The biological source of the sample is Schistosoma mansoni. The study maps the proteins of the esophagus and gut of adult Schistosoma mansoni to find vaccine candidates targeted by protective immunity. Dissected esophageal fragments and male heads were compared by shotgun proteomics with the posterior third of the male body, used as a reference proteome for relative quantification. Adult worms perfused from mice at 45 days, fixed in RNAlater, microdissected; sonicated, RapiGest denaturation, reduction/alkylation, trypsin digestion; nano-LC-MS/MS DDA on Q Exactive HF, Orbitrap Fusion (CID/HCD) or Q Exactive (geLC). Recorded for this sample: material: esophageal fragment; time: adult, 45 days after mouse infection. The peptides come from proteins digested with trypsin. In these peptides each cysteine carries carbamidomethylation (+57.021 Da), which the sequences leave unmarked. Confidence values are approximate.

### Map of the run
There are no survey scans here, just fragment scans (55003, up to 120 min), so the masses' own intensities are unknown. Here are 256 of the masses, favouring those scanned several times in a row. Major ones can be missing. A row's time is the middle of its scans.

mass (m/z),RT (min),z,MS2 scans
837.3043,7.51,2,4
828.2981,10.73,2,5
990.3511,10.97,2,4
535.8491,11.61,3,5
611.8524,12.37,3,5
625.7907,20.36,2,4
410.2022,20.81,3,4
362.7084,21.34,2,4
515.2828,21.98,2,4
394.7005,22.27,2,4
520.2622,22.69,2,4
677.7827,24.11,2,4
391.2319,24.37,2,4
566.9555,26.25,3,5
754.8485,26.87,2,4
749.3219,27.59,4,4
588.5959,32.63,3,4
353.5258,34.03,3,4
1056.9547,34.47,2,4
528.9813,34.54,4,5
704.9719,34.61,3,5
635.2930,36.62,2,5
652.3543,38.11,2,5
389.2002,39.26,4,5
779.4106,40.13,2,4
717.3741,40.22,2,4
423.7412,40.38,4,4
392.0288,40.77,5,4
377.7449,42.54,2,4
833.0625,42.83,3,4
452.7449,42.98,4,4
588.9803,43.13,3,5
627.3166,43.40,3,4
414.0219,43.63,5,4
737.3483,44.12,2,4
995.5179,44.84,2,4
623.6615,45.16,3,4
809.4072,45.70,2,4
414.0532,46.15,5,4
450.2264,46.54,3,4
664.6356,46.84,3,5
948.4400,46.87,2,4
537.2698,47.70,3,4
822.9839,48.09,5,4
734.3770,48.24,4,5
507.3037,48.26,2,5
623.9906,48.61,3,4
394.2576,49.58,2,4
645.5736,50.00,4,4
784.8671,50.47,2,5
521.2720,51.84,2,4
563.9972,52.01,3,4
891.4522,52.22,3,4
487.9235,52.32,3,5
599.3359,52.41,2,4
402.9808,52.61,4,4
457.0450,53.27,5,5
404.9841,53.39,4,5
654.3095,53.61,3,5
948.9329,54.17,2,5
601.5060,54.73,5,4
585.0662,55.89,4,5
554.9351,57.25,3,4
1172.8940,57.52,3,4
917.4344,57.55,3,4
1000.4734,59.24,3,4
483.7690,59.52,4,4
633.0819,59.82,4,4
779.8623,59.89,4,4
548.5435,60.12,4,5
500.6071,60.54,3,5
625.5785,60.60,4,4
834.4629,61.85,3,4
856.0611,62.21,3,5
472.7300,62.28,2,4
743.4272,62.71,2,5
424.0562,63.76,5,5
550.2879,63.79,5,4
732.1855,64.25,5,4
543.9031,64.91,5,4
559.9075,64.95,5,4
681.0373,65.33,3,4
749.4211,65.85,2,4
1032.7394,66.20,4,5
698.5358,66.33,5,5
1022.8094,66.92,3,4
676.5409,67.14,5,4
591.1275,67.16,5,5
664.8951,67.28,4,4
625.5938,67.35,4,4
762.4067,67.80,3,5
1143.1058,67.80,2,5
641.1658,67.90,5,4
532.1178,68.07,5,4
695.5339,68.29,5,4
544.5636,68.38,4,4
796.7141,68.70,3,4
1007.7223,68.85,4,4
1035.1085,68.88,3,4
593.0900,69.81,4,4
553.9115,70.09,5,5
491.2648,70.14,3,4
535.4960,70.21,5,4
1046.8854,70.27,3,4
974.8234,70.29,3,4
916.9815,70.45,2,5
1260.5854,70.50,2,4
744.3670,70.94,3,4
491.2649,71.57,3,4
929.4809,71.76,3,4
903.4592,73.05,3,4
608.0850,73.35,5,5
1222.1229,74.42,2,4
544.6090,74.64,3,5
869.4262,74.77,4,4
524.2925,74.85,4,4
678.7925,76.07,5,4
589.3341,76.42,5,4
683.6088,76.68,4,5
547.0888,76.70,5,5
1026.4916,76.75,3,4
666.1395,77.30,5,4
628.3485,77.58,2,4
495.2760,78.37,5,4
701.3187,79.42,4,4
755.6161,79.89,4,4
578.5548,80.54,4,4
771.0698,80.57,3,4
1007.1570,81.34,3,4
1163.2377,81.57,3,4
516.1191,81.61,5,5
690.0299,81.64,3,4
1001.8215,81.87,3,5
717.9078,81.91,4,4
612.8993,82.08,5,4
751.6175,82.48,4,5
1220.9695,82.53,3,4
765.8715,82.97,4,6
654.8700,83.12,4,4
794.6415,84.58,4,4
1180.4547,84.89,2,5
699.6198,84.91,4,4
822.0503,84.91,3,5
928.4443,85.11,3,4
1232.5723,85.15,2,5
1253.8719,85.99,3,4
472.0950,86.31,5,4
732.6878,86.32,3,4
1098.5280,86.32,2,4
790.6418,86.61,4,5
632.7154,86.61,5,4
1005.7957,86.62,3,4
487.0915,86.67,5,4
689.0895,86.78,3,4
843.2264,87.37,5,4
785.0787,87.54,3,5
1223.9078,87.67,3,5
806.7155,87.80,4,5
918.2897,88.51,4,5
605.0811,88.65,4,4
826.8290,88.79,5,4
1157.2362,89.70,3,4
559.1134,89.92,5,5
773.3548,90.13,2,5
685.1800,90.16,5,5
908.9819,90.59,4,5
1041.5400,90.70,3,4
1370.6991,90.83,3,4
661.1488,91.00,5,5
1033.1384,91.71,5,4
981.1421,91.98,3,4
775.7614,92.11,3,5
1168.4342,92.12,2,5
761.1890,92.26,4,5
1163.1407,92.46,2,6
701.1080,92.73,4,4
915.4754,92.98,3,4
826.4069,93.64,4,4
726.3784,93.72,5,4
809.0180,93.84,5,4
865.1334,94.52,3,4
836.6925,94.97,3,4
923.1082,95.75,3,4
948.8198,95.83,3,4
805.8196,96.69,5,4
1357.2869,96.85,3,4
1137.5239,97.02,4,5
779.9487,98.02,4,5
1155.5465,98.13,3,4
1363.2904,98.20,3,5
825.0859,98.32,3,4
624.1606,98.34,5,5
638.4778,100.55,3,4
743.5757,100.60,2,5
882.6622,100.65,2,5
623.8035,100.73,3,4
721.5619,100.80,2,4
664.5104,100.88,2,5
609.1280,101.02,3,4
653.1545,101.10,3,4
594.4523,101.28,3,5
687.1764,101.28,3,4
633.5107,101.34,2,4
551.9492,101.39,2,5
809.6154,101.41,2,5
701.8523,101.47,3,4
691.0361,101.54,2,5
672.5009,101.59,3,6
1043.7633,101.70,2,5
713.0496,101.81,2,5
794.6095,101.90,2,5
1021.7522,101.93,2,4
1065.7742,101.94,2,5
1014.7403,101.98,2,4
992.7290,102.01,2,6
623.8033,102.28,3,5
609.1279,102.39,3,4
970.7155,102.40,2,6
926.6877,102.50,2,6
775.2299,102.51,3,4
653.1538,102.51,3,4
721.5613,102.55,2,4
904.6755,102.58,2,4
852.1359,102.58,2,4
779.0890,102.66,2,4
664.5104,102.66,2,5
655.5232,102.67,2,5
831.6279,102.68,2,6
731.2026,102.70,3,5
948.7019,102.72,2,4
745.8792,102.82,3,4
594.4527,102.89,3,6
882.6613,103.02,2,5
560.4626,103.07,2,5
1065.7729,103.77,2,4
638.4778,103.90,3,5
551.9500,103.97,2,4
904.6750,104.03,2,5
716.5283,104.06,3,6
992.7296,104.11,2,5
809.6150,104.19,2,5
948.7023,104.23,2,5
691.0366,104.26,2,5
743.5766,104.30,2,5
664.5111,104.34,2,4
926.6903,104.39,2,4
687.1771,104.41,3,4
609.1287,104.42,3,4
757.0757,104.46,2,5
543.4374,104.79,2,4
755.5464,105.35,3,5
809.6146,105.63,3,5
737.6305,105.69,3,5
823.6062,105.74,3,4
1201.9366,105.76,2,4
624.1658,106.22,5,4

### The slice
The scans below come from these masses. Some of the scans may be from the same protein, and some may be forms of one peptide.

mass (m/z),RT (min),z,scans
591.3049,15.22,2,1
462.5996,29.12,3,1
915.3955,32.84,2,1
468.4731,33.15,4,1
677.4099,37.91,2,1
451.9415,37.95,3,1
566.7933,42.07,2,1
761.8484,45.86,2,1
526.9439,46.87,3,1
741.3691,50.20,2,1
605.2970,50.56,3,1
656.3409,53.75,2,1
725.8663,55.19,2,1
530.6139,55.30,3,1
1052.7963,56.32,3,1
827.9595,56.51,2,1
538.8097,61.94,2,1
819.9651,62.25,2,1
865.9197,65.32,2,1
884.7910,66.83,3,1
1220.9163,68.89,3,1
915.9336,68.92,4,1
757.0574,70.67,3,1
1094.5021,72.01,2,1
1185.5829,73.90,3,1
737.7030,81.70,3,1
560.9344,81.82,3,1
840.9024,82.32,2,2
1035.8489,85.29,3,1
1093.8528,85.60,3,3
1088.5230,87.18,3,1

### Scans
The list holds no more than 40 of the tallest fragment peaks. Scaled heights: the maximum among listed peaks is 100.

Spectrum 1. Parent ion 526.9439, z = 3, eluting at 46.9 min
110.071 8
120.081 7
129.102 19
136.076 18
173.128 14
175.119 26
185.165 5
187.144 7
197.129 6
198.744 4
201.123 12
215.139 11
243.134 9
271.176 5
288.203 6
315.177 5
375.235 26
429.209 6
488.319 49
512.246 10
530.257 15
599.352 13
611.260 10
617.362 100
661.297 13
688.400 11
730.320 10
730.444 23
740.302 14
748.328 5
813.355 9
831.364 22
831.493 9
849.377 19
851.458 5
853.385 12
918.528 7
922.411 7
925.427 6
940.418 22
Peaks accounted for:
- y1 +R, 175.119
- y2 +L, 288.203
- y3 +S, 375.235
- y4 +L, 488.319
- y5 +E, 617.362
- y6 +I, 730.444
- y7 +T, 831.493
- y8 +S, 918.528
- b4, 429.209
- b5 +T, 530.257
- b6 +M, 661.297
- b7 +S, 748.328
- b8 +T, 849.377
- y2-NH3, 271.176
- y5-H2O, 599.352
- b5-H2O, 512.246
- b7-H2O, 730.320
- b8-H2O, 831.364
- internal TI-CO, 187.144
- internal TI-H2O, 197.129
- internal TI, 215.139
- internal IE, 243.134
First choice: KGQDTMSTIELSLR [99%]
Protein: Fer-1-related (A0A5K4EP01)
Probable co-eluting peptide: ISIEEFCR (2+), giving b2 201.123, y4 611.260, y5 740.302, y6 853.385, y7 940.418

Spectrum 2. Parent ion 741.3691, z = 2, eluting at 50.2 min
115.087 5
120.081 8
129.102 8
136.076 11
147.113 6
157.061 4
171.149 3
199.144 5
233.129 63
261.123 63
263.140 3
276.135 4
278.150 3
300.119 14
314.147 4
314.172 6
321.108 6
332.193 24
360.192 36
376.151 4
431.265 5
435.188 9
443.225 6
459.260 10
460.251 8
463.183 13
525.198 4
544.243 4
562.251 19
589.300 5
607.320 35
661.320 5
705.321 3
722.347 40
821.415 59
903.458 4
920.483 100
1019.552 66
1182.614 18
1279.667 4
Peaks accounted for:
- y1 +K, 147.113
- y3 +GQ, 332.193
- y4 +Q, 460.251
- y5 +F, 607.320
- y6 +D, 722.347
- y7 +V, 821.415
- y8 +V, 920.483
- y9 +V, 1019.552
- y10 +Y, 1182.614
- y11 +P, 1279.667
- b3 +SDP, 300.119
- b4 +Y, 463.183
- b5 +V, 562.251
- b6 +V, 661.320
- y1-H2O, 129.102
- y4-NH3, 443.225
- y6-NH3, 705.321
- y8-NH3, 903.458
- b5-H2O, 544.243
- a4, 435.188
- internal VV-CO, 171.149
- internal VV, 199.144
- internal PY-CO, 233.129
- internal PY, 261.123
- internal YV, 263.140
- internal FQ, 276.135
- internal QGQ, 314.147
- internal VVD, 314.172
- internal PYV, 360.192
- internal DPY, 376.151
- internal PYVV, 459.260
- immonium F, 120.081
- immonium Y, 136.076
First choice: SDPYVVVDFQGQK [99%]
Protein: Fer-1-related (A0A5K4EP01)

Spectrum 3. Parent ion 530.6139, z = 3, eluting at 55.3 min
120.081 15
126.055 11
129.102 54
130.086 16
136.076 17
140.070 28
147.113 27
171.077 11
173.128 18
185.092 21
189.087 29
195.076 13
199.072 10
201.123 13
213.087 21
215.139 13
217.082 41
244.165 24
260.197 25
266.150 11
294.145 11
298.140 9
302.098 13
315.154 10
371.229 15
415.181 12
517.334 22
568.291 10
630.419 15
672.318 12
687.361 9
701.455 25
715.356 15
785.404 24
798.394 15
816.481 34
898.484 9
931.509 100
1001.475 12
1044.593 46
Peaks accounted for:
- y1 +K, 147.113
- y2 +L, 260.197
- y4 +KE, 517.334
- y5 +L, 630.419
- y6 +A, 701.455
- y7 +D, 816.481
- y8 +D, 931.509
- y9 +I, 1044.593
- y1-H2O, 129.102
- y1-NH3, 130.086
- y3-H2O, 371.229
- b2-H2O, 213.087
- internal TV-CO, 173.128
- internal SE-CO, 189.087
- internal SE-H2O, 199.072
- internal TV, 201.123
- internal SE, 217.082
- internal DDA, 302.098
- internal IDDA, 415.181
First choice: ETVSEIDDALKELK [99%]
Protein: Fer-1-related (A0A5K4EP01)

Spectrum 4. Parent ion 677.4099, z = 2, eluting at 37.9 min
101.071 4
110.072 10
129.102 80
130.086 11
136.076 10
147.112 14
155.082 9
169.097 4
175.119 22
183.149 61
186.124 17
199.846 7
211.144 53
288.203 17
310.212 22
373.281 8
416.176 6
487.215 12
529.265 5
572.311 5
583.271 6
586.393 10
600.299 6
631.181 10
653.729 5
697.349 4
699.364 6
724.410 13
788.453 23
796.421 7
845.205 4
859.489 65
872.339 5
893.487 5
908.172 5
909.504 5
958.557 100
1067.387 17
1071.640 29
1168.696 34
Peaks accounted for:
- y1 +K, 147.112
- y3 +LI, 373.281
- y5 +NV, 586.393
- y7 +SD, 788.453
- y8 +A, 859.489
- y9 +V, 958.557
- y10 +L, 1071.640
- y11 +P, 1168.696
- b2 +GK, 186.124
- y1-H2O, 129.102
- y1-NH3, 130.086
- b2-NH3, 169.097
- internal PL-CO, 183.149
- internal PL, 211.144
- internal PLV, 310.212
- internal SDNV, 416.176
First choice: GKPLVASDNVLIK [99%]
Protein: Fer-1-related (A0A5K4EP01)

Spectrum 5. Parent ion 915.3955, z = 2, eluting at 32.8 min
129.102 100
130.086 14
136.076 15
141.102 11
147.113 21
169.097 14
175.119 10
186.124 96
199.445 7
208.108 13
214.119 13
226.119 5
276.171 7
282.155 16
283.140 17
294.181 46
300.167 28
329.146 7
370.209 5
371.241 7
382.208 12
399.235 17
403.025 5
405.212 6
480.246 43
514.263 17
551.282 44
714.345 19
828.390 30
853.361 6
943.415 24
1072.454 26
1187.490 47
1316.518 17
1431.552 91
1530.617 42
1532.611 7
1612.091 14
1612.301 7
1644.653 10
Peaks accounted for:
- y1 +K, 147.113
- y2 +F, 294.181
- y4 +GE, 480.246
- y5 +A, 551.282
- y6 +Y, 714.345
- y7 +N, 828.390
- y8 +D, 943.415
- y9 +E, 1072.454
- y10 +D, 1187.490
- y11 +E, 1316.518
- y12 +D, 1431.552
- y13 +V, 1530.617
- y14 +N, 1644.653
- b2 +GK, 186.124
- b3 +N, 300.167
- b4 +V, 399.235
- b5 +D, 514.263
- y1-H2O, 129.102
- y1-NH3, 130.086
- y2-H2O, 276.171
- y3-H2O, 405.212
- b2-NH3, 169.097
- b3-H2O, 282.155
- b3-NH3, 283.140
- b4-NH3, 382.208
- a4, 371.241
- internal NV, 214.119
- internal NVD, 329.146
- immonium Y, 136.076
First choice: GKNVDEDEDNYAGEFK [99%]
Protein: Fer-1-related (A0A5K4EP01)

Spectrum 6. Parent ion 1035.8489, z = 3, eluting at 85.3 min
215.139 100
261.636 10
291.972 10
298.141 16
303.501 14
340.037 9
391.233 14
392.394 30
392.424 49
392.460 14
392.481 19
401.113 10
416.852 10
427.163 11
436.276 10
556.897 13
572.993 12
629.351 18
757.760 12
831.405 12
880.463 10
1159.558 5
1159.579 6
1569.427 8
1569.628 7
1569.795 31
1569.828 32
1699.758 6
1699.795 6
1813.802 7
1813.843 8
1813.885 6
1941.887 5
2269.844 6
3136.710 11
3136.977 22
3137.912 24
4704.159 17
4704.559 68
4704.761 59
Peaks accounted for:
- y5, 629.351
- y7 +SD, 831.405
- y10 +QLS, 1159.579
- y14, 1699.758
- y16 +EL, 1941.887
- b2 +TI, 215.139
- b16-H2O, 1813.885
- internal PPPV, 391.233
First choice: TILSDPPPVMIELFDYDQLSSDHFLGR [60%]
Protein: Fer-1-related (A0A5K4EP01), if the peptide is right

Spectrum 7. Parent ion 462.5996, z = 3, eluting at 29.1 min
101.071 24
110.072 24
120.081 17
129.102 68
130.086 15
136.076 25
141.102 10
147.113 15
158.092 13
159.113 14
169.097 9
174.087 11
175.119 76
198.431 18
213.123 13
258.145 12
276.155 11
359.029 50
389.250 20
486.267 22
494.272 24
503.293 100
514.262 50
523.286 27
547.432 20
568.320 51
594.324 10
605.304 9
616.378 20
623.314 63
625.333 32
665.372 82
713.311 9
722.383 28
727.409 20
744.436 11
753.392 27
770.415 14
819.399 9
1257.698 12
Peaks accounted for:
- y1 +R, 175.119
- y3 +TL, 389.250
- y4 +N, 503.293
- y5 +L, 616.378
- y6 +Q, 744.436
- y10, 1257.698
- b6, 770.415
- y1-NH3, 158.092
- y4-NH3, 486.267
- y6-NH3, 727.409
- b5-NH3, 625.333
- b6-NH3, 753.392
- internal LRED, 514.262
- immonium Q, 101.071
First choice: KLREDQLNTLR [99%]
Protein: Fer-1-related (A0A5K4EP01)

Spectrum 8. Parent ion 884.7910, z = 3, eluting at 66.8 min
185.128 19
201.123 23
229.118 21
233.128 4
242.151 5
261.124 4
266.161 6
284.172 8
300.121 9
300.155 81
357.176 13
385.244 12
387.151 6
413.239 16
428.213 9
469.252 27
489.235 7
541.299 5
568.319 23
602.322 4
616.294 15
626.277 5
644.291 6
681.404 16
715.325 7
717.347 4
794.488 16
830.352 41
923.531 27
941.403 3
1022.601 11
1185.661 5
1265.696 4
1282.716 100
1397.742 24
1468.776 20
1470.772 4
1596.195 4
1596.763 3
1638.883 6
Peaks accounted for:
- y2 +HK, 284.172
- y4 +GQ, 469.252
- y5 +V, 568.319
- y6 +I, 681.404
- y7 +I, 794.488
- y8 +E, 923.531
- y9 +V, 1022.601
- y10 +Y, 1185.661
- y11 +P, 1282.716
- y12 +D, 1397.742
- y13 +A, 1468.776
- y15 +GL, 1638.883
- b2 +AI, 185.128
- b3 +D, 300.155
- b4 +L, 413.239
- b5 +Q, 541.299
- y2-H2O, 266.161
- y11-NH3, 1265.696
- a4, 385.244
- internal ID-CO, 201.123
- internal ID, 229.118
- internal PY-CO, 233.128
- internal LQ, 242.151
- internal PY, 261.124
- internal PSD, 300.121
- internal DLQ, 357.176
- internal PSDS, 387.151
- internal PYVE, 489.235
- internal PYVEI, 602.322
First choice: AIDLQPSDSSGLADPYVEIIVGQHK [99%]
Protein: Fer-1-related (A0A5K4EP01)

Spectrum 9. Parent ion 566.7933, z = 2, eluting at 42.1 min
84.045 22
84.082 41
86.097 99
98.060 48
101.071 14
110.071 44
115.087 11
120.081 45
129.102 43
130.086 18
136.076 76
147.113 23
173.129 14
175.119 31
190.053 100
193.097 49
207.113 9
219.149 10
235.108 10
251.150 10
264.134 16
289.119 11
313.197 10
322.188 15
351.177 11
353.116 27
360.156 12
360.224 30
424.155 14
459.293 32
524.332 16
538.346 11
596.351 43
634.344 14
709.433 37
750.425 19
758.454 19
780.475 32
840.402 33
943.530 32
Peaks accounted for:
- y1 +K, 147.113
- y3 +NV, 360.224
- y4 +V, 459.293
- y5 +H, 596.351
- y6 +L, 709.433
- y7 +A, 780.475
- y8 +Y, 943.530
- b1 +(+42.01)-M(+15.99), 190.053
- b2 +Y, 353.116
- b3 +A, 424.155
- y1-H2O, 129.102
- y1-NH3, 130.086
- b2-CH4SO, 289.119
- b3-CH4SO, 360.156
- internal YA-CO, 207.113
- internal YA, 235.108
- internal LH, 251.150
- internal ALH, 322.188
- internal HVN, 351.177
- immonium K-NH3, 84.082
- immonium L/I, 86.097
- immonium H, 110.071
- immonium Y, 136.076
First choice: (+42.01)-M(+15.99)YALHVNVK [99%]
Protein: Fer-1-related (A0A5K4EP01)

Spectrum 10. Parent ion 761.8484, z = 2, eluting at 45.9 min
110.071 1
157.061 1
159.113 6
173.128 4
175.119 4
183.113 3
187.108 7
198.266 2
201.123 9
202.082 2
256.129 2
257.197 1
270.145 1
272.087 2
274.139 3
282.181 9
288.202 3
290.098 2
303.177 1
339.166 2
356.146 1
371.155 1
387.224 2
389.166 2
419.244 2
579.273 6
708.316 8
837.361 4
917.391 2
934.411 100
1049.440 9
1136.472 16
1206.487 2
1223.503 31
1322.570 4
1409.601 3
Peaks accounted for:
- y1 +R, 175.119
- y2 +L, 288.202
- y3 +M, 419.244
- y4 +C, 579.273
- y5 +E, 708.316
- y6 +E, 837.361
- y7 +P, 934.411
- y8 +D, 1049.440
- y9 +S, 1136.472
- y10 +S, 1223.503
- y11 +V, 1322.570
- y12 +S, 1409.601
- b2 +LS, 201.123
- b4 +VS, 387.224
- y7-NH3, 917.391
- y10-NH3, 1206.487
- b2-H2O, 183.113
- b3-H2O, 282.181
- a2, 173.128
- internal SV-CO, 159.113
- internal SV, 187.108
- internal SVS-H2O, 256.129
- internal SSD-H2O, 272.087
- internal SVS, 274.139
- internal SSD, 290.098
- internal PEE, 356.146
- internal VSSD, 389.166
First choice: LSVSSDPEECMLR [99%]
Protein: Fer-1-related (A0A5K4EP01)

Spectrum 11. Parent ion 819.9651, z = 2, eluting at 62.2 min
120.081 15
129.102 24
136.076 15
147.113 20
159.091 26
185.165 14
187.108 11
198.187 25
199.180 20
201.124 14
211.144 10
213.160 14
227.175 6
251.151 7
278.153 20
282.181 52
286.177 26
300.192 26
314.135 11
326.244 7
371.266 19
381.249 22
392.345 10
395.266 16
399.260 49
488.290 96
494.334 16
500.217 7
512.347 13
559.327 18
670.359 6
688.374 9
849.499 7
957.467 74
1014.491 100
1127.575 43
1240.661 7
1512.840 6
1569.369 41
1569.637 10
Peaks accounted for:
- y1 +K, 147.113
- y2 +M, 278.153
- y4 +PI, 488.290
- y5 +A, 559.327
- y6 +E, 688.374
- y9 +PGD, 957.467
- y10 +G, 1014.491
- y11 +L, 1127.575
- y12 +I, 1240.661
- b2 +IS, 201.124
- b3 +V, 300.192
- b4 +V, 399.260
- b5 +I, 512.347
- y1-H2O, 129.102
- b3-H2O, 282.181
- b4-H2O, 381.249
- b5-H2O, 494.334
- a4, 371.266
- internal VI-CO, 185.165
- internal SV, 187.108
- internal IL-CO, 199.180
- internal PI, 211.144
- internal VI, 213.160
- internal IL, 227.175
- internal SVV, 286.177
- internal VIL, 326.244
First choice: ISVVILGPGDEAPIMK [90%]
Protein: Fer-1-related (A0A5K4EP01)

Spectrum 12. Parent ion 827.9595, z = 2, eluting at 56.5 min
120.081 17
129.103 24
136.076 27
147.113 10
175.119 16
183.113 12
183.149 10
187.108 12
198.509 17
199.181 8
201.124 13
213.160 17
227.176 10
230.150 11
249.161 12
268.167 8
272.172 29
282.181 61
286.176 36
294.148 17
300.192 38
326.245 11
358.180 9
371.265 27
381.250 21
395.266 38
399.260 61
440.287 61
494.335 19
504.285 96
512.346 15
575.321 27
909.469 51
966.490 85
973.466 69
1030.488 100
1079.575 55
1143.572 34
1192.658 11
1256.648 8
Against scan 11, this peptide measures about 15.99 Da heavier. Recurring here: that scan's b2, b3, b4, b5 and y1. Moved by the same mass: scan 11's y2 to 294.148, y4 to 504.285, y5 to 575.321, y9 to 973.466, y10 to 1030.488.
Peaks accounted for:
- y1 +K, 147.113
- y2 +M(+15.99), 294.148
- y4 +PI, 504.285
- y5 +A, 575.321
- y9, 973.466
- y10 +G, 1030.488
- y11 +L, 1143.572
- y12 +I, 1256.648
- b2 +IS, 201.124
- b3 +V, 300.192
- b4 +V, 399.260
- b5 +I, 512.346
- y1-H2O, 129.103
- y2-CH4SO, 230.150
- y4-CH4SO, 440.287
- y9-CH4SO, 909.469
- y10-CH4SO, 966.490
- y11-CH4SO, 1079.575
- y12-CH4SO, 1192.658
- b2-H2O, 183.113
- b3-H2O, 282.181
- b4-H2O, 381.250
- b5-H2O, 494.335
- a4, 371.265
- internal SV, 187.108
- internal IL-CO, 199.181
- internal VI, 213.160
- internal IL, 227.176
- internal LGP, 268.167
- internal SVV, 286.176
- internal VIL, 326.245
- internal PIM(+15.99), 358.180
First choice: ISVVILGPGDEAPIM(+15.99)K [99%]
Protein: Fer-1-related (A0A5K4EP01)

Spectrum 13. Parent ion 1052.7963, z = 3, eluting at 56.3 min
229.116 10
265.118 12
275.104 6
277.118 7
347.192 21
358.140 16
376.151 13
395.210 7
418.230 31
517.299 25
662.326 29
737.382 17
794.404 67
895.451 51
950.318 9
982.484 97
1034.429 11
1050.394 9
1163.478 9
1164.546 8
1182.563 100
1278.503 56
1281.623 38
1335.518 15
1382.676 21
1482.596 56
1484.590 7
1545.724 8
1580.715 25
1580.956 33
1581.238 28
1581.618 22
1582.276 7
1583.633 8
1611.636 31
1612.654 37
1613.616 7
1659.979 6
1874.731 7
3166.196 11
Peaks accounted for:
- y3 +AEK, 347.192
- y4 +A, 418.230
- y5 +V, 517.299
- y7 +GY, 737.382
- y8 +G, 794.404
- y9 +T, 895.451
- y10 +S, 982.484
- y12 +EA, 1182.563
- y13 +V, 1281.623
- y14 +T, 1382.676
- b2 +ID, 229.116
- b5 +YNR, 662.326
- b8 +PCD, 1034.429
- b9 +E, 1163.478
- b10 +D, 1278.503
- b11 +G, 1335.518
- b12 +F, 1482.596
- b13 +E, 1611.636
- y12-H2O, 1164.546
- a13, 1583.633
- internal YT, 265.118
- internal FE, 277.118
- b13 iso1, 1612.654
First choice: IDYNRPCDEDGFEYTVEASTGGYVAAEK [99%]
Protein: Fer-1-related (A0A5K4EP01)

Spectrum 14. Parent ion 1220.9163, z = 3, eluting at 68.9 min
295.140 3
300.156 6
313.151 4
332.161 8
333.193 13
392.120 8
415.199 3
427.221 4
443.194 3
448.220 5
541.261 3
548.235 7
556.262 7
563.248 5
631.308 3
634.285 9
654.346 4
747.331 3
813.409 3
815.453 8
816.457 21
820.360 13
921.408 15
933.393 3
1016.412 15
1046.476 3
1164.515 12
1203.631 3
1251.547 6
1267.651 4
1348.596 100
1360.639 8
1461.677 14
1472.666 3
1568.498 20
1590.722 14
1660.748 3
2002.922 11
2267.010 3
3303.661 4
Peaks accounted for:
- y2 +WK, 333.193
- y3 +D, 448.220
- y4 +D, 563.248
- y5 +A, 634.285
- y6 +W, 820.360
- y7 +T, 921.408
- y9 +GW, 1164.515
- y10 +S, 1251.547
- y11 +P, 1348.596
- y12 +L, 1461.677
- y13 +E, 1590.722
- b3 +VAE, 300.156
- b6 +PAY, 631.308
- b10, 1046.476
- internal PNT-H2O, 295.140
- internal PNT, 313.151
- internal PAY, 332.161
- internal ELPS, 427.221
- internal PNTVE, 541.261
- internal PAYTD, 548.235
- internal PNTVEL, 654.346
First choice: VAEPAYTDAQGELKGEPNTVELPSGWTWADDWK [90%]
Protein: Fer-1-related (A0A5K4EP01)

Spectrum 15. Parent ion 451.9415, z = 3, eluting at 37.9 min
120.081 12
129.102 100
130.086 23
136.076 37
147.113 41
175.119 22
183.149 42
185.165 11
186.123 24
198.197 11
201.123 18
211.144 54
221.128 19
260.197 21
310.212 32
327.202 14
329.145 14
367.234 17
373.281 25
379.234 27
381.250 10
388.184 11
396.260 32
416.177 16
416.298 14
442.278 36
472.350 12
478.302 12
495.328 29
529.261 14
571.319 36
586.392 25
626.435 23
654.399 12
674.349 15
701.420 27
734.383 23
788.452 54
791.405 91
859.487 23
The same neutral mass as scan 4, in a different charge state and at about the same time. Shared peaks include scan 4's b2, y1, y3, y5, y7 and y8.
Peaks accounted for:
- y1 +K, 147.113
- y2 +I, 260.197
- y3 +L, 373.281
- y4 +V, 472.350
- y5 +N, 586.392
- y6 +D, 701.420
- y7 +S, 788.452
- y8 +A, 859.487
- b2 +GK, 186.123
- b4 +PL, 396.260
- b5 +V, 495.328
- b7 2+ +AS, 327.202
- y1-H2O, 129.102
- y1-NH3, 130.086
- b4-NH3, 379.234
- b5-NH3, 478.302
- internal PLV, 310.212
- internal DNV, 329.145
- internal PLVA, 381.250
- internal SDNV, 416.177
First choice: GKPLVASDNVLIK [99%]
Protein: Fer-1-related (A0A5K4EP01)

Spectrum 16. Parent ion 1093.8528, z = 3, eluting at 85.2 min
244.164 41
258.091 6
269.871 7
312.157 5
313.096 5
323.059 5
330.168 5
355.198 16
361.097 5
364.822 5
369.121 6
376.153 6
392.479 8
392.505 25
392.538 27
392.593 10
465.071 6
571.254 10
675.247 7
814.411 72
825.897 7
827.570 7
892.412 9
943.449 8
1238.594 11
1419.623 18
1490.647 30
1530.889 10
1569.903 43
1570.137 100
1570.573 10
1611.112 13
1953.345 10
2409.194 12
Peaks accounted for:
- y2 +PK, 244.164
- y7, 814.411
- y8 +E, 943.449
- y12, 1419.623
- y13 +A, 1490.647
- b8, 892.412
- y3-H2O, 355.198
- internal LM(+15.99)D, 376.153
- internal PCLAE, 571.254
First choice: TSQTDVLM(+15.99)DIQVLTDIACSTQEPCLAEPK [60%]
Protein: Fer-1-related (A0A5K4EP01), if the peptide is right

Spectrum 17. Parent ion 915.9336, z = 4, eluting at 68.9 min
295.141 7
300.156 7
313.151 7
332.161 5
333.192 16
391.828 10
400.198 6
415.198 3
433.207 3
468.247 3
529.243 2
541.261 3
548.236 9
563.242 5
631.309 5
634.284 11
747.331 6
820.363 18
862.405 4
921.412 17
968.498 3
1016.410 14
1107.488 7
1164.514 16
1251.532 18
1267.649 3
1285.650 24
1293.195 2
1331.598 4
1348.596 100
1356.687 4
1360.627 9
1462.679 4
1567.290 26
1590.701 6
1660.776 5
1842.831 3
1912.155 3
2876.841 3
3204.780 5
Same neutral mass as scan 14, at another charge and at about the same time. Recurring here: that scan's y2, y4, y5, y6, y7, y9, y10 and y11.
Peaks accounted for:
- y2 +WK, 333.192
- y4 +DD, 563.242
- y5 +A, 634.284
- y6 +W, 820.363
- y7 +T, 921.412
- y8 +W, 1107.488
- y9 +G, 1164.514
- y10 +S, 1251.532
- y11 +P, 1348.596
- b3 +VAE, 300.156
- b5 +PA, 468.247
- b6 +Y, 631.309
- internal PNT-H2O, 295.141
- internal PNT, 313.151
- internal PAY, 332.161
- internal PAYT, 433.207
- internal PSGWT, 529.243
- internal PNTVE, 541.261
- internal PAYTD, 548.236
First choice: VAEPAYTDAQGELKGEPNTVELPSGWTWADDWK [90%]
Protein: Fer-1-related (A0A5K4EP01)

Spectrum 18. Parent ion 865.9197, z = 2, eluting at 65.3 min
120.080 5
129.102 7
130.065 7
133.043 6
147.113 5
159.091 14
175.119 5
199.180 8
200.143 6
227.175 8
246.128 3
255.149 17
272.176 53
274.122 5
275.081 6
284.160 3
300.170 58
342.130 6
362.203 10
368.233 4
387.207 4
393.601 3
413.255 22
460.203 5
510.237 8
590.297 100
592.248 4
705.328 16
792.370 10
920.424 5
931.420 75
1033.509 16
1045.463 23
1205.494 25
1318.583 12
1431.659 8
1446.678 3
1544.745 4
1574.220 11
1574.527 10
Peaks accounted for:
- y1 +K, 147.113
- y4 +SGA, 362.203
- y6 +PM, 590.297
- y7 +D, 705.328
- y9 +PE, 931.420
- y10 +N, 1045.463
- y11 +C, 1205.494
- y12 +L, 1318.583
- y13 +L, 1431.659
- y14 +L, 1544.745
- b2 +WL, 300.170
- b3 +L, 413.255
- y1-H2O, 129.102
- a2, 272.176
- internal LC-CO, 246.128
- internal LC, 274.122
- internal CN, 275.081
- internal PED, 342.130
- internal LLC, 387.207
- immonium C(cam), 133.043
- immonium W, 159.091
First choice: WLLLCNPEDPMSGAK [99%]
Protein: Fer-1-related (A0A5K4EP01)
Probable co-eluting peptide: LIANEGVDQIPPWELQSLCQER (3+), giving y1 175.119, b2 227.175, y4 592.248, y6 792.370, y7 920.424, y8 1033.509

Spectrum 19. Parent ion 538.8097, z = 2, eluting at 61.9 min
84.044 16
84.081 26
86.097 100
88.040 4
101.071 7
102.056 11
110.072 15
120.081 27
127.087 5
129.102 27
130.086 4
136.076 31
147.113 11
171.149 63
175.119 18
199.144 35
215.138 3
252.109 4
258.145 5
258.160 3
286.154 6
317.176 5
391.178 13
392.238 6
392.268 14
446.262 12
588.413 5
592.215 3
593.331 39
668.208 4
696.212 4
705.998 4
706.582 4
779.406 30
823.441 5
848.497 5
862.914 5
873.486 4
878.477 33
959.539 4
Peaks accounted for:
- y1 +K, 147.113
- y4 +GLE, 446.262
- y5 +F, 593.331
- y6 +W, 779.406
- y7 +V, 878.477
- b2 +VV, 199.144
- y1-H2O, 129.102
- y1-NH3, 130.086
- y2-H2O, 258.145
- y8-H2O, 959.539
- a2, 171.149
- internal VW-CO, 258.160
- internal VW, 286.154
- internal WFG, 391.178
- immonium E-H2O, 84.044
- immonium K-NH3, 84.081
- immonium L/I, 86.097
- immonium E, 102.056
- immonium F, 120.081
First choice: VVVWFGLEK [99%]
Protein: Fer-1-related (A0A5K4EP01)

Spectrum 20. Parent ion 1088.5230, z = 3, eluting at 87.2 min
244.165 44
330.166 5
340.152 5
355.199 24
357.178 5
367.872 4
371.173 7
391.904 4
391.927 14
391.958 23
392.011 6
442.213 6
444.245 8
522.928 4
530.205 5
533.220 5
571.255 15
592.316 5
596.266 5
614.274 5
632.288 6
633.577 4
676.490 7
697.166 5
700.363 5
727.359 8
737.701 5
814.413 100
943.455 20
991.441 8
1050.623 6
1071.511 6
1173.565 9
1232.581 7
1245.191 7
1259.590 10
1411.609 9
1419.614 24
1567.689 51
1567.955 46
Peaks accounted for:
- y2 +PK, 244.165
- y4 +AE, 444.245
- y7 +PCL, 814.413
- y8 +E, 943.455
- y9 +Q, 1071.511
- y11 +ST, 1259.590
- y12 +C, 1419.614
- b5, 533.220
- b6 +V, 632.288
- b9 +LMD, 991.441
- b11 +IQ, 1232.581
- y3-H2O, 355.199
- b6-H2O, 614.274
- b7-H2O, 727.359
- internal LTD, 330.166
- internal DIQ, 357.178
- internal PCL, 371.173
- internal PCLA, 442.213
- internal PCLAE, 571.255
First choice: TSQTDVLMDIQVLTDIACSTQEPCLAEPK [90%]
Protein: Fer-1-related (A0A5K4EP01)

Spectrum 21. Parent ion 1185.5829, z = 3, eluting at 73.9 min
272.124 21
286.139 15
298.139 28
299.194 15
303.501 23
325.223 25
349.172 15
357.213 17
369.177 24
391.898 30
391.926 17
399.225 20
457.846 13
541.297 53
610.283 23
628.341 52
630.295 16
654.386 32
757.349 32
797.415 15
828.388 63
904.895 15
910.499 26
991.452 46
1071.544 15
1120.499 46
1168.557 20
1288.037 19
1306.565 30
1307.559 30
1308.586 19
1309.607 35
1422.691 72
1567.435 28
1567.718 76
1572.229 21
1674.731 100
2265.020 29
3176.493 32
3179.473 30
Peaks accounted for:
- y3 +DSK, 349.172
- y5 +NF, 610.283
- y6 +F, 757.349
- y7 +A, 828.388
- y8 +Y, 991.452
- y9 +E, 1120.499
- y10 +W, 1306.565
- y14, 1674.731
- b4, 399.225
- b7 +VGV, 654.386
- internal GDV, 272.124
- internal LGD, 286.139
- internal EPA, 298.139
- internal PVK, 325.223
- internal PAEA, 369.177
- y10 iso1, 1307.559
First choice: ILGDVGVPVKQEQSLSTEPAEAWEYAFNFDSK [90%]
Protein: a variant or close relative of Fer-1-related (A0A5K4EP01)

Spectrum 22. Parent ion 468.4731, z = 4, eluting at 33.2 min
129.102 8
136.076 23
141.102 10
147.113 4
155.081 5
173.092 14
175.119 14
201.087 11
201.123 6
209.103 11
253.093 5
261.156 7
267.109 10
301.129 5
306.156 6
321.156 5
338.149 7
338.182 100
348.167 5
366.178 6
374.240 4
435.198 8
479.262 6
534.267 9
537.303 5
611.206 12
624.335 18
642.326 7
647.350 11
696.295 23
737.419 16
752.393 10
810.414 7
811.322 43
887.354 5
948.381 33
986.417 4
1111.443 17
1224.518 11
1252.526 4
Peaks accounted for:
- y1 +R, 175.119
- y2 +Y, 338.182
- y5 +NED, 696.295
- y6 +D, 811.322
- y7 +H, 948.381
- y8 +Y, 1111.443
- y9 +L, 1224.518
- b6, 647.350
- y2-NH3, 321.156
- y3-H2O, 435.198
- internal AH, 209.103
- internal HD, 253.093
- internal HE, 267.109
- internal YH, 301.129
- internal PAH, 306.156
- internal AHE, 338.149
- internal HEV-H2O, 348.167
- internal HEV, 366.178
- internal HEVL, 479.262
- internal PAHEV, 534.267
- immonium Y, 136.076
First choice: IPAHEVLYHDNEDYR [99%]
Protein: Fer-1-related (A0A5K4EP01)

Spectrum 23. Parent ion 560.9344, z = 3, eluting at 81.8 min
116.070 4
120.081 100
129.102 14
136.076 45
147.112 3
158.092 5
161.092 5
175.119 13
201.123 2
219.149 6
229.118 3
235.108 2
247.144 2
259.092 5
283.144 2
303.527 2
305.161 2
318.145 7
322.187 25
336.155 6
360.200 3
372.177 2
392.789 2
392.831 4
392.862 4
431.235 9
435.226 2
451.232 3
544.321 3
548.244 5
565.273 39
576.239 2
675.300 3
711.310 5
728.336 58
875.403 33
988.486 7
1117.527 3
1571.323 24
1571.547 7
Peaks accounted for:
- y1 +R, 175.119
- y2 +F, 322.187
- y3 +E, 451.232
- y4 +N, 565.273
- y5 +Y, 728.336
- y6 +F, 875.403
- y7 +L, 988.486
- y8 +E, 1117.527
- b3 +TSF, 336.155
- b4 +V, 435.226
- y1-NH3, 158.092
- y2-NH3, 305.161
- y4-NH3, 548.244
- y5-NH3, 711.310
- b3-H2O, 318.145
- b6-H2O, 675.300
- a2, 161.092
- internal VE-CO, 201.123
- internal FV-CO, 219.149
- internal VE, 229.118
- internal SF, 235.108
- internal FV, 247.144
- internal EE, 259.092
- internal EEL, 372.177
- immonium F, 120.081
- immonium Y, 136.076
First choice: TSFVEELFYNEFR [99%]
Protein: Fer-1-related (A0A5K4EP01)

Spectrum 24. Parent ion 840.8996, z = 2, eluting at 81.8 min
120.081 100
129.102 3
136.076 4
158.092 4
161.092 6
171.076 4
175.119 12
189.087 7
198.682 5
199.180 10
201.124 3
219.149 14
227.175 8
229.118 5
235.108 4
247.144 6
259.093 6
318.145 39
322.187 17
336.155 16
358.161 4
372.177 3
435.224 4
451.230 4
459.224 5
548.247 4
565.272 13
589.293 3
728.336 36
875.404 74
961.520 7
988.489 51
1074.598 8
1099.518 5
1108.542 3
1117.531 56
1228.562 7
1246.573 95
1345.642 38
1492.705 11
The same neutral mass as scan 23, in a different charge state and at about the same time. Recurring here: scan 23's y1, y2, y3, y4, y5, y6, y7 and y8.
Peaks accounted for:
- y1 +R, 175.119
- y2 +F, 322.187
- y3 +E, 451.230
- y4 +N, 565.272
- y5 +Y, 728.336
- y6 +F, 875.404
- y7 +L, 988.489
- y8 +E, 1117.531
- y9 +E, 1246.573
- y10 +V, 1345.642
- y11 +F, 1492.705
- b2 +TS, 189.087
- b3 +F, 336.155
- b4 +V, 435.224
- y1-NH3, 158.092
- y4-NH3, 548.247
- y8-H2O, 1099.518
- y9-H2O, 1228.562
- b2-H2O, 171.076
- b3-H2O, 318.145
- a2, 161.092
- internal VE-CO, 201.124
- internal FV-CO, 219.149
- internal VE, 229.118
- internal SF, 235.108
- internal FV, 247.144
- internal EE, 259.093
- internal VEE, 358.161
- internal EEL, 372.177
- immonium F, 120.081
- immonium Y, 136.076
First choice: TSFVEELFYNEFR [99%]
Protein: Fer-1-related (A0A5K4EP01)

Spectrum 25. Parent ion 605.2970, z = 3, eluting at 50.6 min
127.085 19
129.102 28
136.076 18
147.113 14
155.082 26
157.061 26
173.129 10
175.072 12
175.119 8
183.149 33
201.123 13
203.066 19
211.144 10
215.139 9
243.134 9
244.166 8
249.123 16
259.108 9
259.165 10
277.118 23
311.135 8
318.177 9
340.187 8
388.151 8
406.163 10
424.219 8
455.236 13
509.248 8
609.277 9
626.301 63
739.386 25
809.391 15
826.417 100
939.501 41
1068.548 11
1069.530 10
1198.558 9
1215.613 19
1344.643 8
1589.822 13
Peaks accounted for:
- y1 +K, 147.113
- y3 +GN, 318.177
- y4 +H, 455.236
- y6 +GN, 626.301
- y7 +I, 739.386
- y8 +S, 826.417
- y9 +I, 939.501
- y10 +E, 1068.548
- y11 +F, 1215.613
- y12 +E, 1344.643
- b2 +SD, 203.066
- y1-H2O, 129.102
- y6-NH3, 609.277
- y8-NH3, 809.391
- a2, 175.072
- internal GP-CO, 127.085
- internal GP, 155.082
- internal IS-CO, 173.129
- internal PI-CO, 183.149
- internal IS, 201.123
- internal PI, 211.144
- internal IE-CO, 215.139
- internal IE, 243.134
- internal EF-CO, 249.123
- internal EF-H2O, 259.108
- internal EF, 277.118
- internal PIE, 340.187
- internal EFE-H2O, 388.151
- internal EFE, 406.163
First choice: SDGPIEFEISIGNHGNK [99%]
Protein: Fer-1-related (A0A5K4EP01)

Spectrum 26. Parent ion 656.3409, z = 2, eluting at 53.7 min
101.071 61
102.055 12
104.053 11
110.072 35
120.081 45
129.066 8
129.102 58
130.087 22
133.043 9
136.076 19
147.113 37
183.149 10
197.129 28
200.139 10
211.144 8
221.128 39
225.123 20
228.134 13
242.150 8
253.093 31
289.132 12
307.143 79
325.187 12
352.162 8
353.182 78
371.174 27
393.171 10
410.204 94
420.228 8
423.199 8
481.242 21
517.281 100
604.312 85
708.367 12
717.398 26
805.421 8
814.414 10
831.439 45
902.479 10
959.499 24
Peaks accounted for:
- y1 +K, 147.113
- y2 +C, 307.143
- y3 +I, 420.228
- y4 +P, 517.281
- y5 +S, 604.312
- y6 +I, 717.398
- y7 +N, 831.439
- y8 +A, 902.479
- y9 +G, 959.499
- b2 +(-17.03)-QL, 225.123
- b3 +Q, 353.182
- b4 +G, 410.204
- b5 +A, 481.242
- b7 +NI, 708.367
- y1-H2O, 129.102
- y1-NH3, 130.087
- y2-H2O, 289.132
- y7-NH3, 814.414
- a2, 197.129
- a3, 325.187
- internal GA, 129.066
- internal PI-CO, 183.149
- internal NI-CO, 200.139
- internal PI, 211.144
- internal NI, 228.134
- internal LQ, 242.150
- internal PIC, 371.174
- immonium Q, 101.071
- immonium C(cam), 133.043
First choice: (-17.03)-QLQGANISPICK [99%]
Protein: Fer-1-related (A0A5K4EP01)

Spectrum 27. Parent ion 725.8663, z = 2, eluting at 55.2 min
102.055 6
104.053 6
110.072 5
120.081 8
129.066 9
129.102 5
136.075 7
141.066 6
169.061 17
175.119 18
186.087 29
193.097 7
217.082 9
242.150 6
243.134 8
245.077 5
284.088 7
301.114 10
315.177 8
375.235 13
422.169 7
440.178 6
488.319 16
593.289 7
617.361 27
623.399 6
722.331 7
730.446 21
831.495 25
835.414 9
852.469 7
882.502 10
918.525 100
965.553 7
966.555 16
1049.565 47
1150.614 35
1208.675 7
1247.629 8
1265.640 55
Compared with scan 1, this peptide measures about 128.09 Da lighter. Recurring here: scan 1's y1, y3, y4, y5, y6, y7 and y8. Shifted by that mass: that scan's b4 to 301.114 (b3 here).
Peaks accounted for:
- y1 +R, 175.119
- y3 +SL, 375.235
- y4 +L, 488.319
- y5 +E, 617.361
- y6 +I, 730.446
- y7 +T, 831.495
- y8 +S, 918.525
- y9 +M, 1049.565
- y10 +T, 1150.614
- y11 +D, 1265.640
- b2 +GQ, 186.087
- b3 +D, 301.114
- y11-H2O, 1247.629
- b2-NH3, 169.061
- b3-NH3, 284.088
- internal DT, 217.082
- internal IE, 243.134
- immonium E, 102.055
- immonium M, 104.053
First choice: GQDTMSTIELSLR [99%]
Protein: Fer-1-related (A0A5K4EP01)

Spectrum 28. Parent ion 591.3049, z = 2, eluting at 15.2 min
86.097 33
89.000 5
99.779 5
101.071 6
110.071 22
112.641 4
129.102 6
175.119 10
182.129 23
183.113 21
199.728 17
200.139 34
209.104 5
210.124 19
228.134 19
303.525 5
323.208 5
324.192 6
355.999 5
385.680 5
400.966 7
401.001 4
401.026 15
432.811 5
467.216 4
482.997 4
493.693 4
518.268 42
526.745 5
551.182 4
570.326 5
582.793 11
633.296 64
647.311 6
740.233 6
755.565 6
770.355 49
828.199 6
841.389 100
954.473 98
Peaks accounted for:
- y1 +R, 175.119
- y4 +QQS, 518.268
- y5 +D, 633.296
- y6 +H, 770.355
- y6 2+, 385.680
- y7 +A, 841.389
- y8 +I, 954.473
- b2 +QV, 228.134
- b2-H2O, 210.124
- b3-H2O, 323.208
- b3-NH3, 324.192
- b6-NH3, 647.311
- a1, 101.071
- a2, 200.139
- precursor-NH3 2+, 582.793
- internal AH, 209.104
- immonium L/I, 86.097
- immonium H, 110.071
First choice: QVIAHDQQSR [99%]
Protein: Fer-1-related (A0A5K4EP01)

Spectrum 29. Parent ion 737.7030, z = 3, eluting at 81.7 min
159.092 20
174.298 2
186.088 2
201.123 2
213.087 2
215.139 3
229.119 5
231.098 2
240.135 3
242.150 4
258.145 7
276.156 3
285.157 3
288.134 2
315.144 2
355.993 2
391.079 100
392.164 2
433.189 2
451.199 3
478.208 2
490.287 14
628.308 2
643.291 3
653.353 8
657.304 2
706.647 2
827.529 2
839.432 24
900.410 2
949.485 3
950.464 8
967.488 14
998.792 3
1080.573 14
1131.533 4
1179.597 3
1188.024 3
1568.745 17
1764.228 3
Peaks accounted for:
- y2 +EK, 276.156
- y4 +TI, 490.287
- y5 +Y, 653.353
- y6 +W, 839.432
- y7 +Q, 967.488
- y8 +L, 1080.573
- b2 +LD, 229.119
- b10, 1131.533
- y2-H2O, 258.145
- y7-H2O, 949.485
- y7-NH3, 950.464
- b6-H2O, 643.291
- b8-H2O, 900.410
- a2, 201.123
- internal AN, 186.088
- internal TE-H2O, 213.087
- internal TI, 215.139
- internal TE, 231.098
- internal LQ, 242.150
- internal ANV, 285.157
- internal TW, 288.134
- internal QW, 315.144
- internal WYT-H2O, 433.189
- internal WYT, 451.199
- internal QWY, 478.208
- immonium W, 159.092
First choice: LDTETTWANVLQWYTIEK [90%]
Protein: Fer-1-related (A0A5K4EP01)

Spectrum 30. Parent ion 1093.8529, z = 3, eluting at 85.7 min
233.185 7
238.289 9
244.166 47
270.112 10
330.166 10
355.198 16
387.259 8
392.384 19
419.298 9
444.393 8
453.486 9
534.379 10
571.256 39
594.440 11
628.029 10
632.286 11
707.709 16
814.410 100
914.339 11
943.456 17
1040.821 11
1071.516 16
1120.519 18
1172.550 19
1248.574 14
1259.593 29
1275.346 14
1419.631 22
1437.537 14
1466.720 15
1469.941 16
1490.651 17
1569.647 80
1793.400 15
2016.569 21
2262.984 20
Compared with scan 20, this peptide measures about 15.99 Da heavier. Recurring here: scan 20's b6, y2, y7, y8, y9, y11 and y12. Shifted by that mass: scan 20's b11 to 1248.574.
Peaks accounted for:
- y2 +PK, 244.166
- y7, 814.410
- y8 +E, 943.456
- y9 +Q, 1071.516
- y10 +T, 1172.550
- y11 +S, 1259.593
- y12 +C, 1419.631
- y13 +A, 1490.651
- b6, 632.286
- b10, 1120.519
- b11 +Q, 1248.574
- y3-H2O, 355.198
- internal LTD, 330.166
- internal PCLAE, 571.256
First choice: TSQTDVLM(+15.99)DIQVLTDIACSTQEPCLAEPK [90%]
Protein: Fer-1-related (A0A5K4EP01)

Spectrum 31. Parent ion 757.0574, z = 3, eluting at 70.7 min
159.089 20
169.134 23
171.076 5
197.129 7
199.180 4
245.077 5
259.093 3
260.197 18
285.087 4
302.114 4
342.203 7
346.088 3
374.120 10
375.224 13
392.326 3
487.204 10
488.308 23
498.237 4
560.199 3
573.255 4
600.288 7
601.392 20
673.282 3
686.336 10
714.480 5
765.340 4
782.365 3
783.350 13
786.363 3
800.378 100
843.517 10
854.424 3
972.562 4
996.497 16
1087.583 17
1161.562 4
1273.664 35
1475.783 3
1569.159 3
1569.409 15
Peaks accounted for:
- y2 +LK, 260.197
- y3 +D, 375.224
- y4 +I, 488.308
- y5 +I, 601.392
- y6 +I, 714.480
- y7 +E, 843.517
- y8 +E, 972.562
- y9 +D, 1087.583
- y10 +W, 1273.664
- b5, 573.255
- b6 +L, 686.336
- b7 +N, 800.378
- b9 +PV, 996.497
- b7-H2O, 782.365
- b7-NH3, 783.350
- internal PV-CO, 169.134
- internal PV, 197.129
- internal DE, 245.077
- internal EE, 259.093
- internal WD, 302.114
- internal IID, 342.203
- internal DDD, 346.088
- internal DEE, 374.120
- internal DEEI, 487.204
- internal PVWD, 498.237
- internal WDEE, 560.199
- immonium W, 159.089
First choice: VKDDDLNPVWDEEIIIDLK [99%]
Protein: Fer-1-related (A0A5K4EP01)

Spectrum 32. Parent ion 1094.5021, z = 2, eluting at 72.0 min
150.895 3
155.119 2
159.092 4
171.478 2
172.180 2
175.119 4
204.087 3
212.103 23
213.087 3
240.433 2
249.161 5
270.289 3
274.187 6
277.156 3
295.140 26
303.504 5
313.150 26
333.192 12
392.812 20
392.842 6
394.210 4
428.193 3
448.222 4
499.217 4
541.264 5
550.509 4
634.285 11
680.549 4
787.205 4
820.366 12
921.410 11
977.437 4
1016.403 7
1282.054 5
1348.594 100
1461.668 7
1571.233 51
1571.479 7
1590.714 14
Compared with scan 17, this peptide measures about 1472.72 Da lighter. The peaks in common include that scan's y2, y5, y6, y7 and y11.
Peaks accounted for:
- y2 +WK, 333.192
- y3 +D, 448.222
- y5 +AD, 634.285
- y6 +W, 820.366
- y7 +T, 921.410
- y11, 1348.594
- y12 +L, 1461.668
- y13 +E, 1590.714
- b5, 499.217
- internal PN, 212.103
- internal PNT-H2O, 295.140
- internal PNT, 313.150
- internal PSGW, 428.193
- internal PNTVE, 541.264
- immonium W, 159.092
First choice: GEPNTVELPSGWTWADDWK [99%]
Protein: Fer-1-related (A0A5K4EP01)

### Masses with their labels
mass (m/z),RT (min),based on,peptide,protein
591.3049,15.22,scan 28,QVIAHDQQSR,Fer-1-related (A0A5K4EP01)
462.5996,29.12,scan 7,KLREDQLNTLR,Fer-1-related (A0A5K4EP01)
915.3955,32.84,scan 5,GKNVDEDEDNYAGEFK,Fer-1-related (A0A5K4EP01)
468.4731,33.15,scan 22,IPAHEVLYHDNEDYR,Fer-1-related (A0A5K4EP01)
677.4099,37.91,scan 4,GKPLVASDNVLIK,Fer-1-related (A0A5K4EP01)
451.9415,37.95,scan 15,GKPLVASDNVLIK,Fer-1-related (A0A5K4EP01)
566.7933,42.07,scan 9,(+42.01)-M(+15.99)YALHVNVK,Fer-1-related (A0A5K4EP01)
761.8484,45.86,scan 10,LSVSSDPEECMLR,Fer-1-related (A0A5K4EP01)
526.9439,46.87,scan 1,KGQDTMSTIELSLR,Fer-1-related (A0A5K4EP01)
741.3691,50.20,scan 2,SDPYVVVDFQGQK,Fer-1-related (A0A5K4EP01)
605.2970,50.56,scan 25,SDGPIEFEISIGNHGNK,Fer-1-related (A0A5K4EP01)
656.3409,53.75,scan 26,(-17.03)-QLQGANISPICK,Fer-1-related (A0A5K4EP01)
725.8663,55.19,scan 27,GQDTMSTIELSLR,Fer-1-related (A0A5K4EP01)
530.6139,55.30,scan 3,ETVSEIDDALKELK,Fer-1-related (A0A5K4EP01)
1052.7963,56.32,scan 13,IDYNRPCDEDGFEYTVEASTGGYVAAEK,Fer-1-related (A0A5K4EP01)
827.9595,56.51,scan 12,ISVVILGPGDEAPIM(+15.99)K,Fer-1-related (A0A5K4EP01)
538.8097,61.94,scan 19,VVVWFGLEK,Fer-1-related (A0A5K4EP01)
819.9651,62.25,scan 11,ISVVILGPGDEAPIMK,Fer-1-related (A0A5K4EP01)
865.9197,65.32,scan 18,WLLLCNPEDPMSGAK,Fer-1-related (A0A5K4EP01)
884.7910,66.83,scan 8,AIDLQPSDSSGLADPYVEIIVGQHK,Fer-1-related (A0A5K4EP01)
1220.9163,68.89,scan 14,VAEPAYTDAQGELKGEPNTVELPSGWTWADDWK,Fer-1-related (A0A5K4EP01)
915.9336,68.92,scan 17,VAEPAYTDAQGELKGEPNTVELPSGWTWADDWK,Fer-1-related (A0A5K4EP01)
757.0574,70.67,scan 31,VKDDDLNPVWDEEIIIDLK,Fer-1-related (A0A5K4EP01)
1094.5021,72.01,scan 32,GEPNTVELPSGWTWADDWK,Fer-1-related (A0A5K4EP01)
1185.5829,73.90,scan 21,ILGDVGVPVKQEQSLSTEPAEAWEYAFNFDSK,a variant or close relative of Fer-1-related (A0A5K4EP01)
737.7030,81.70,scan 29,LDTETTWANVLQWYTIEK,Fer-1-related (A0A5K4EP01)
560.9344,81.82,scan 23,TSFVEELFYNEFR,Fer-1-related (A0A5K4EP01)
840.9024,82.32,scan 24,TSFVEELFYNEFR,Fer-1-related (A0A5K4EP01)
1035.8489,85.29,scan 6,TILSDPPPVMIELFDYDQLSSDHFLGR (uncertain),"Fer-1-related (A0A5K4EP01), if the peptide is right"
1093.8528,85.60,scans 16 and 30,TSQTDVLM(+15.99)DIQVLTDIACSTQEPCLAEPK,Fer-1-related (A0A5K4EP01)
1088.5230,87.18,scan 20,TSQTDVLMDIQVLTDIACSTQEPCLAEPK,Fer-1-related (A0A5K4EP01)

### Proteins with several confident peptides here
- Scans 1, 2, 3, 4, 5, 7, 8, 9, 10, 11, 12, 13, 14, 15, 17, 18, 19, 20, 21, 22, 23, 24, 25, 26, 27, 28, 29, 30, 31 and 32: 25 peptides of Fer-1-related (A0A5K4EP01) or of its close relatives. Scans 6 and 16 may belong here too.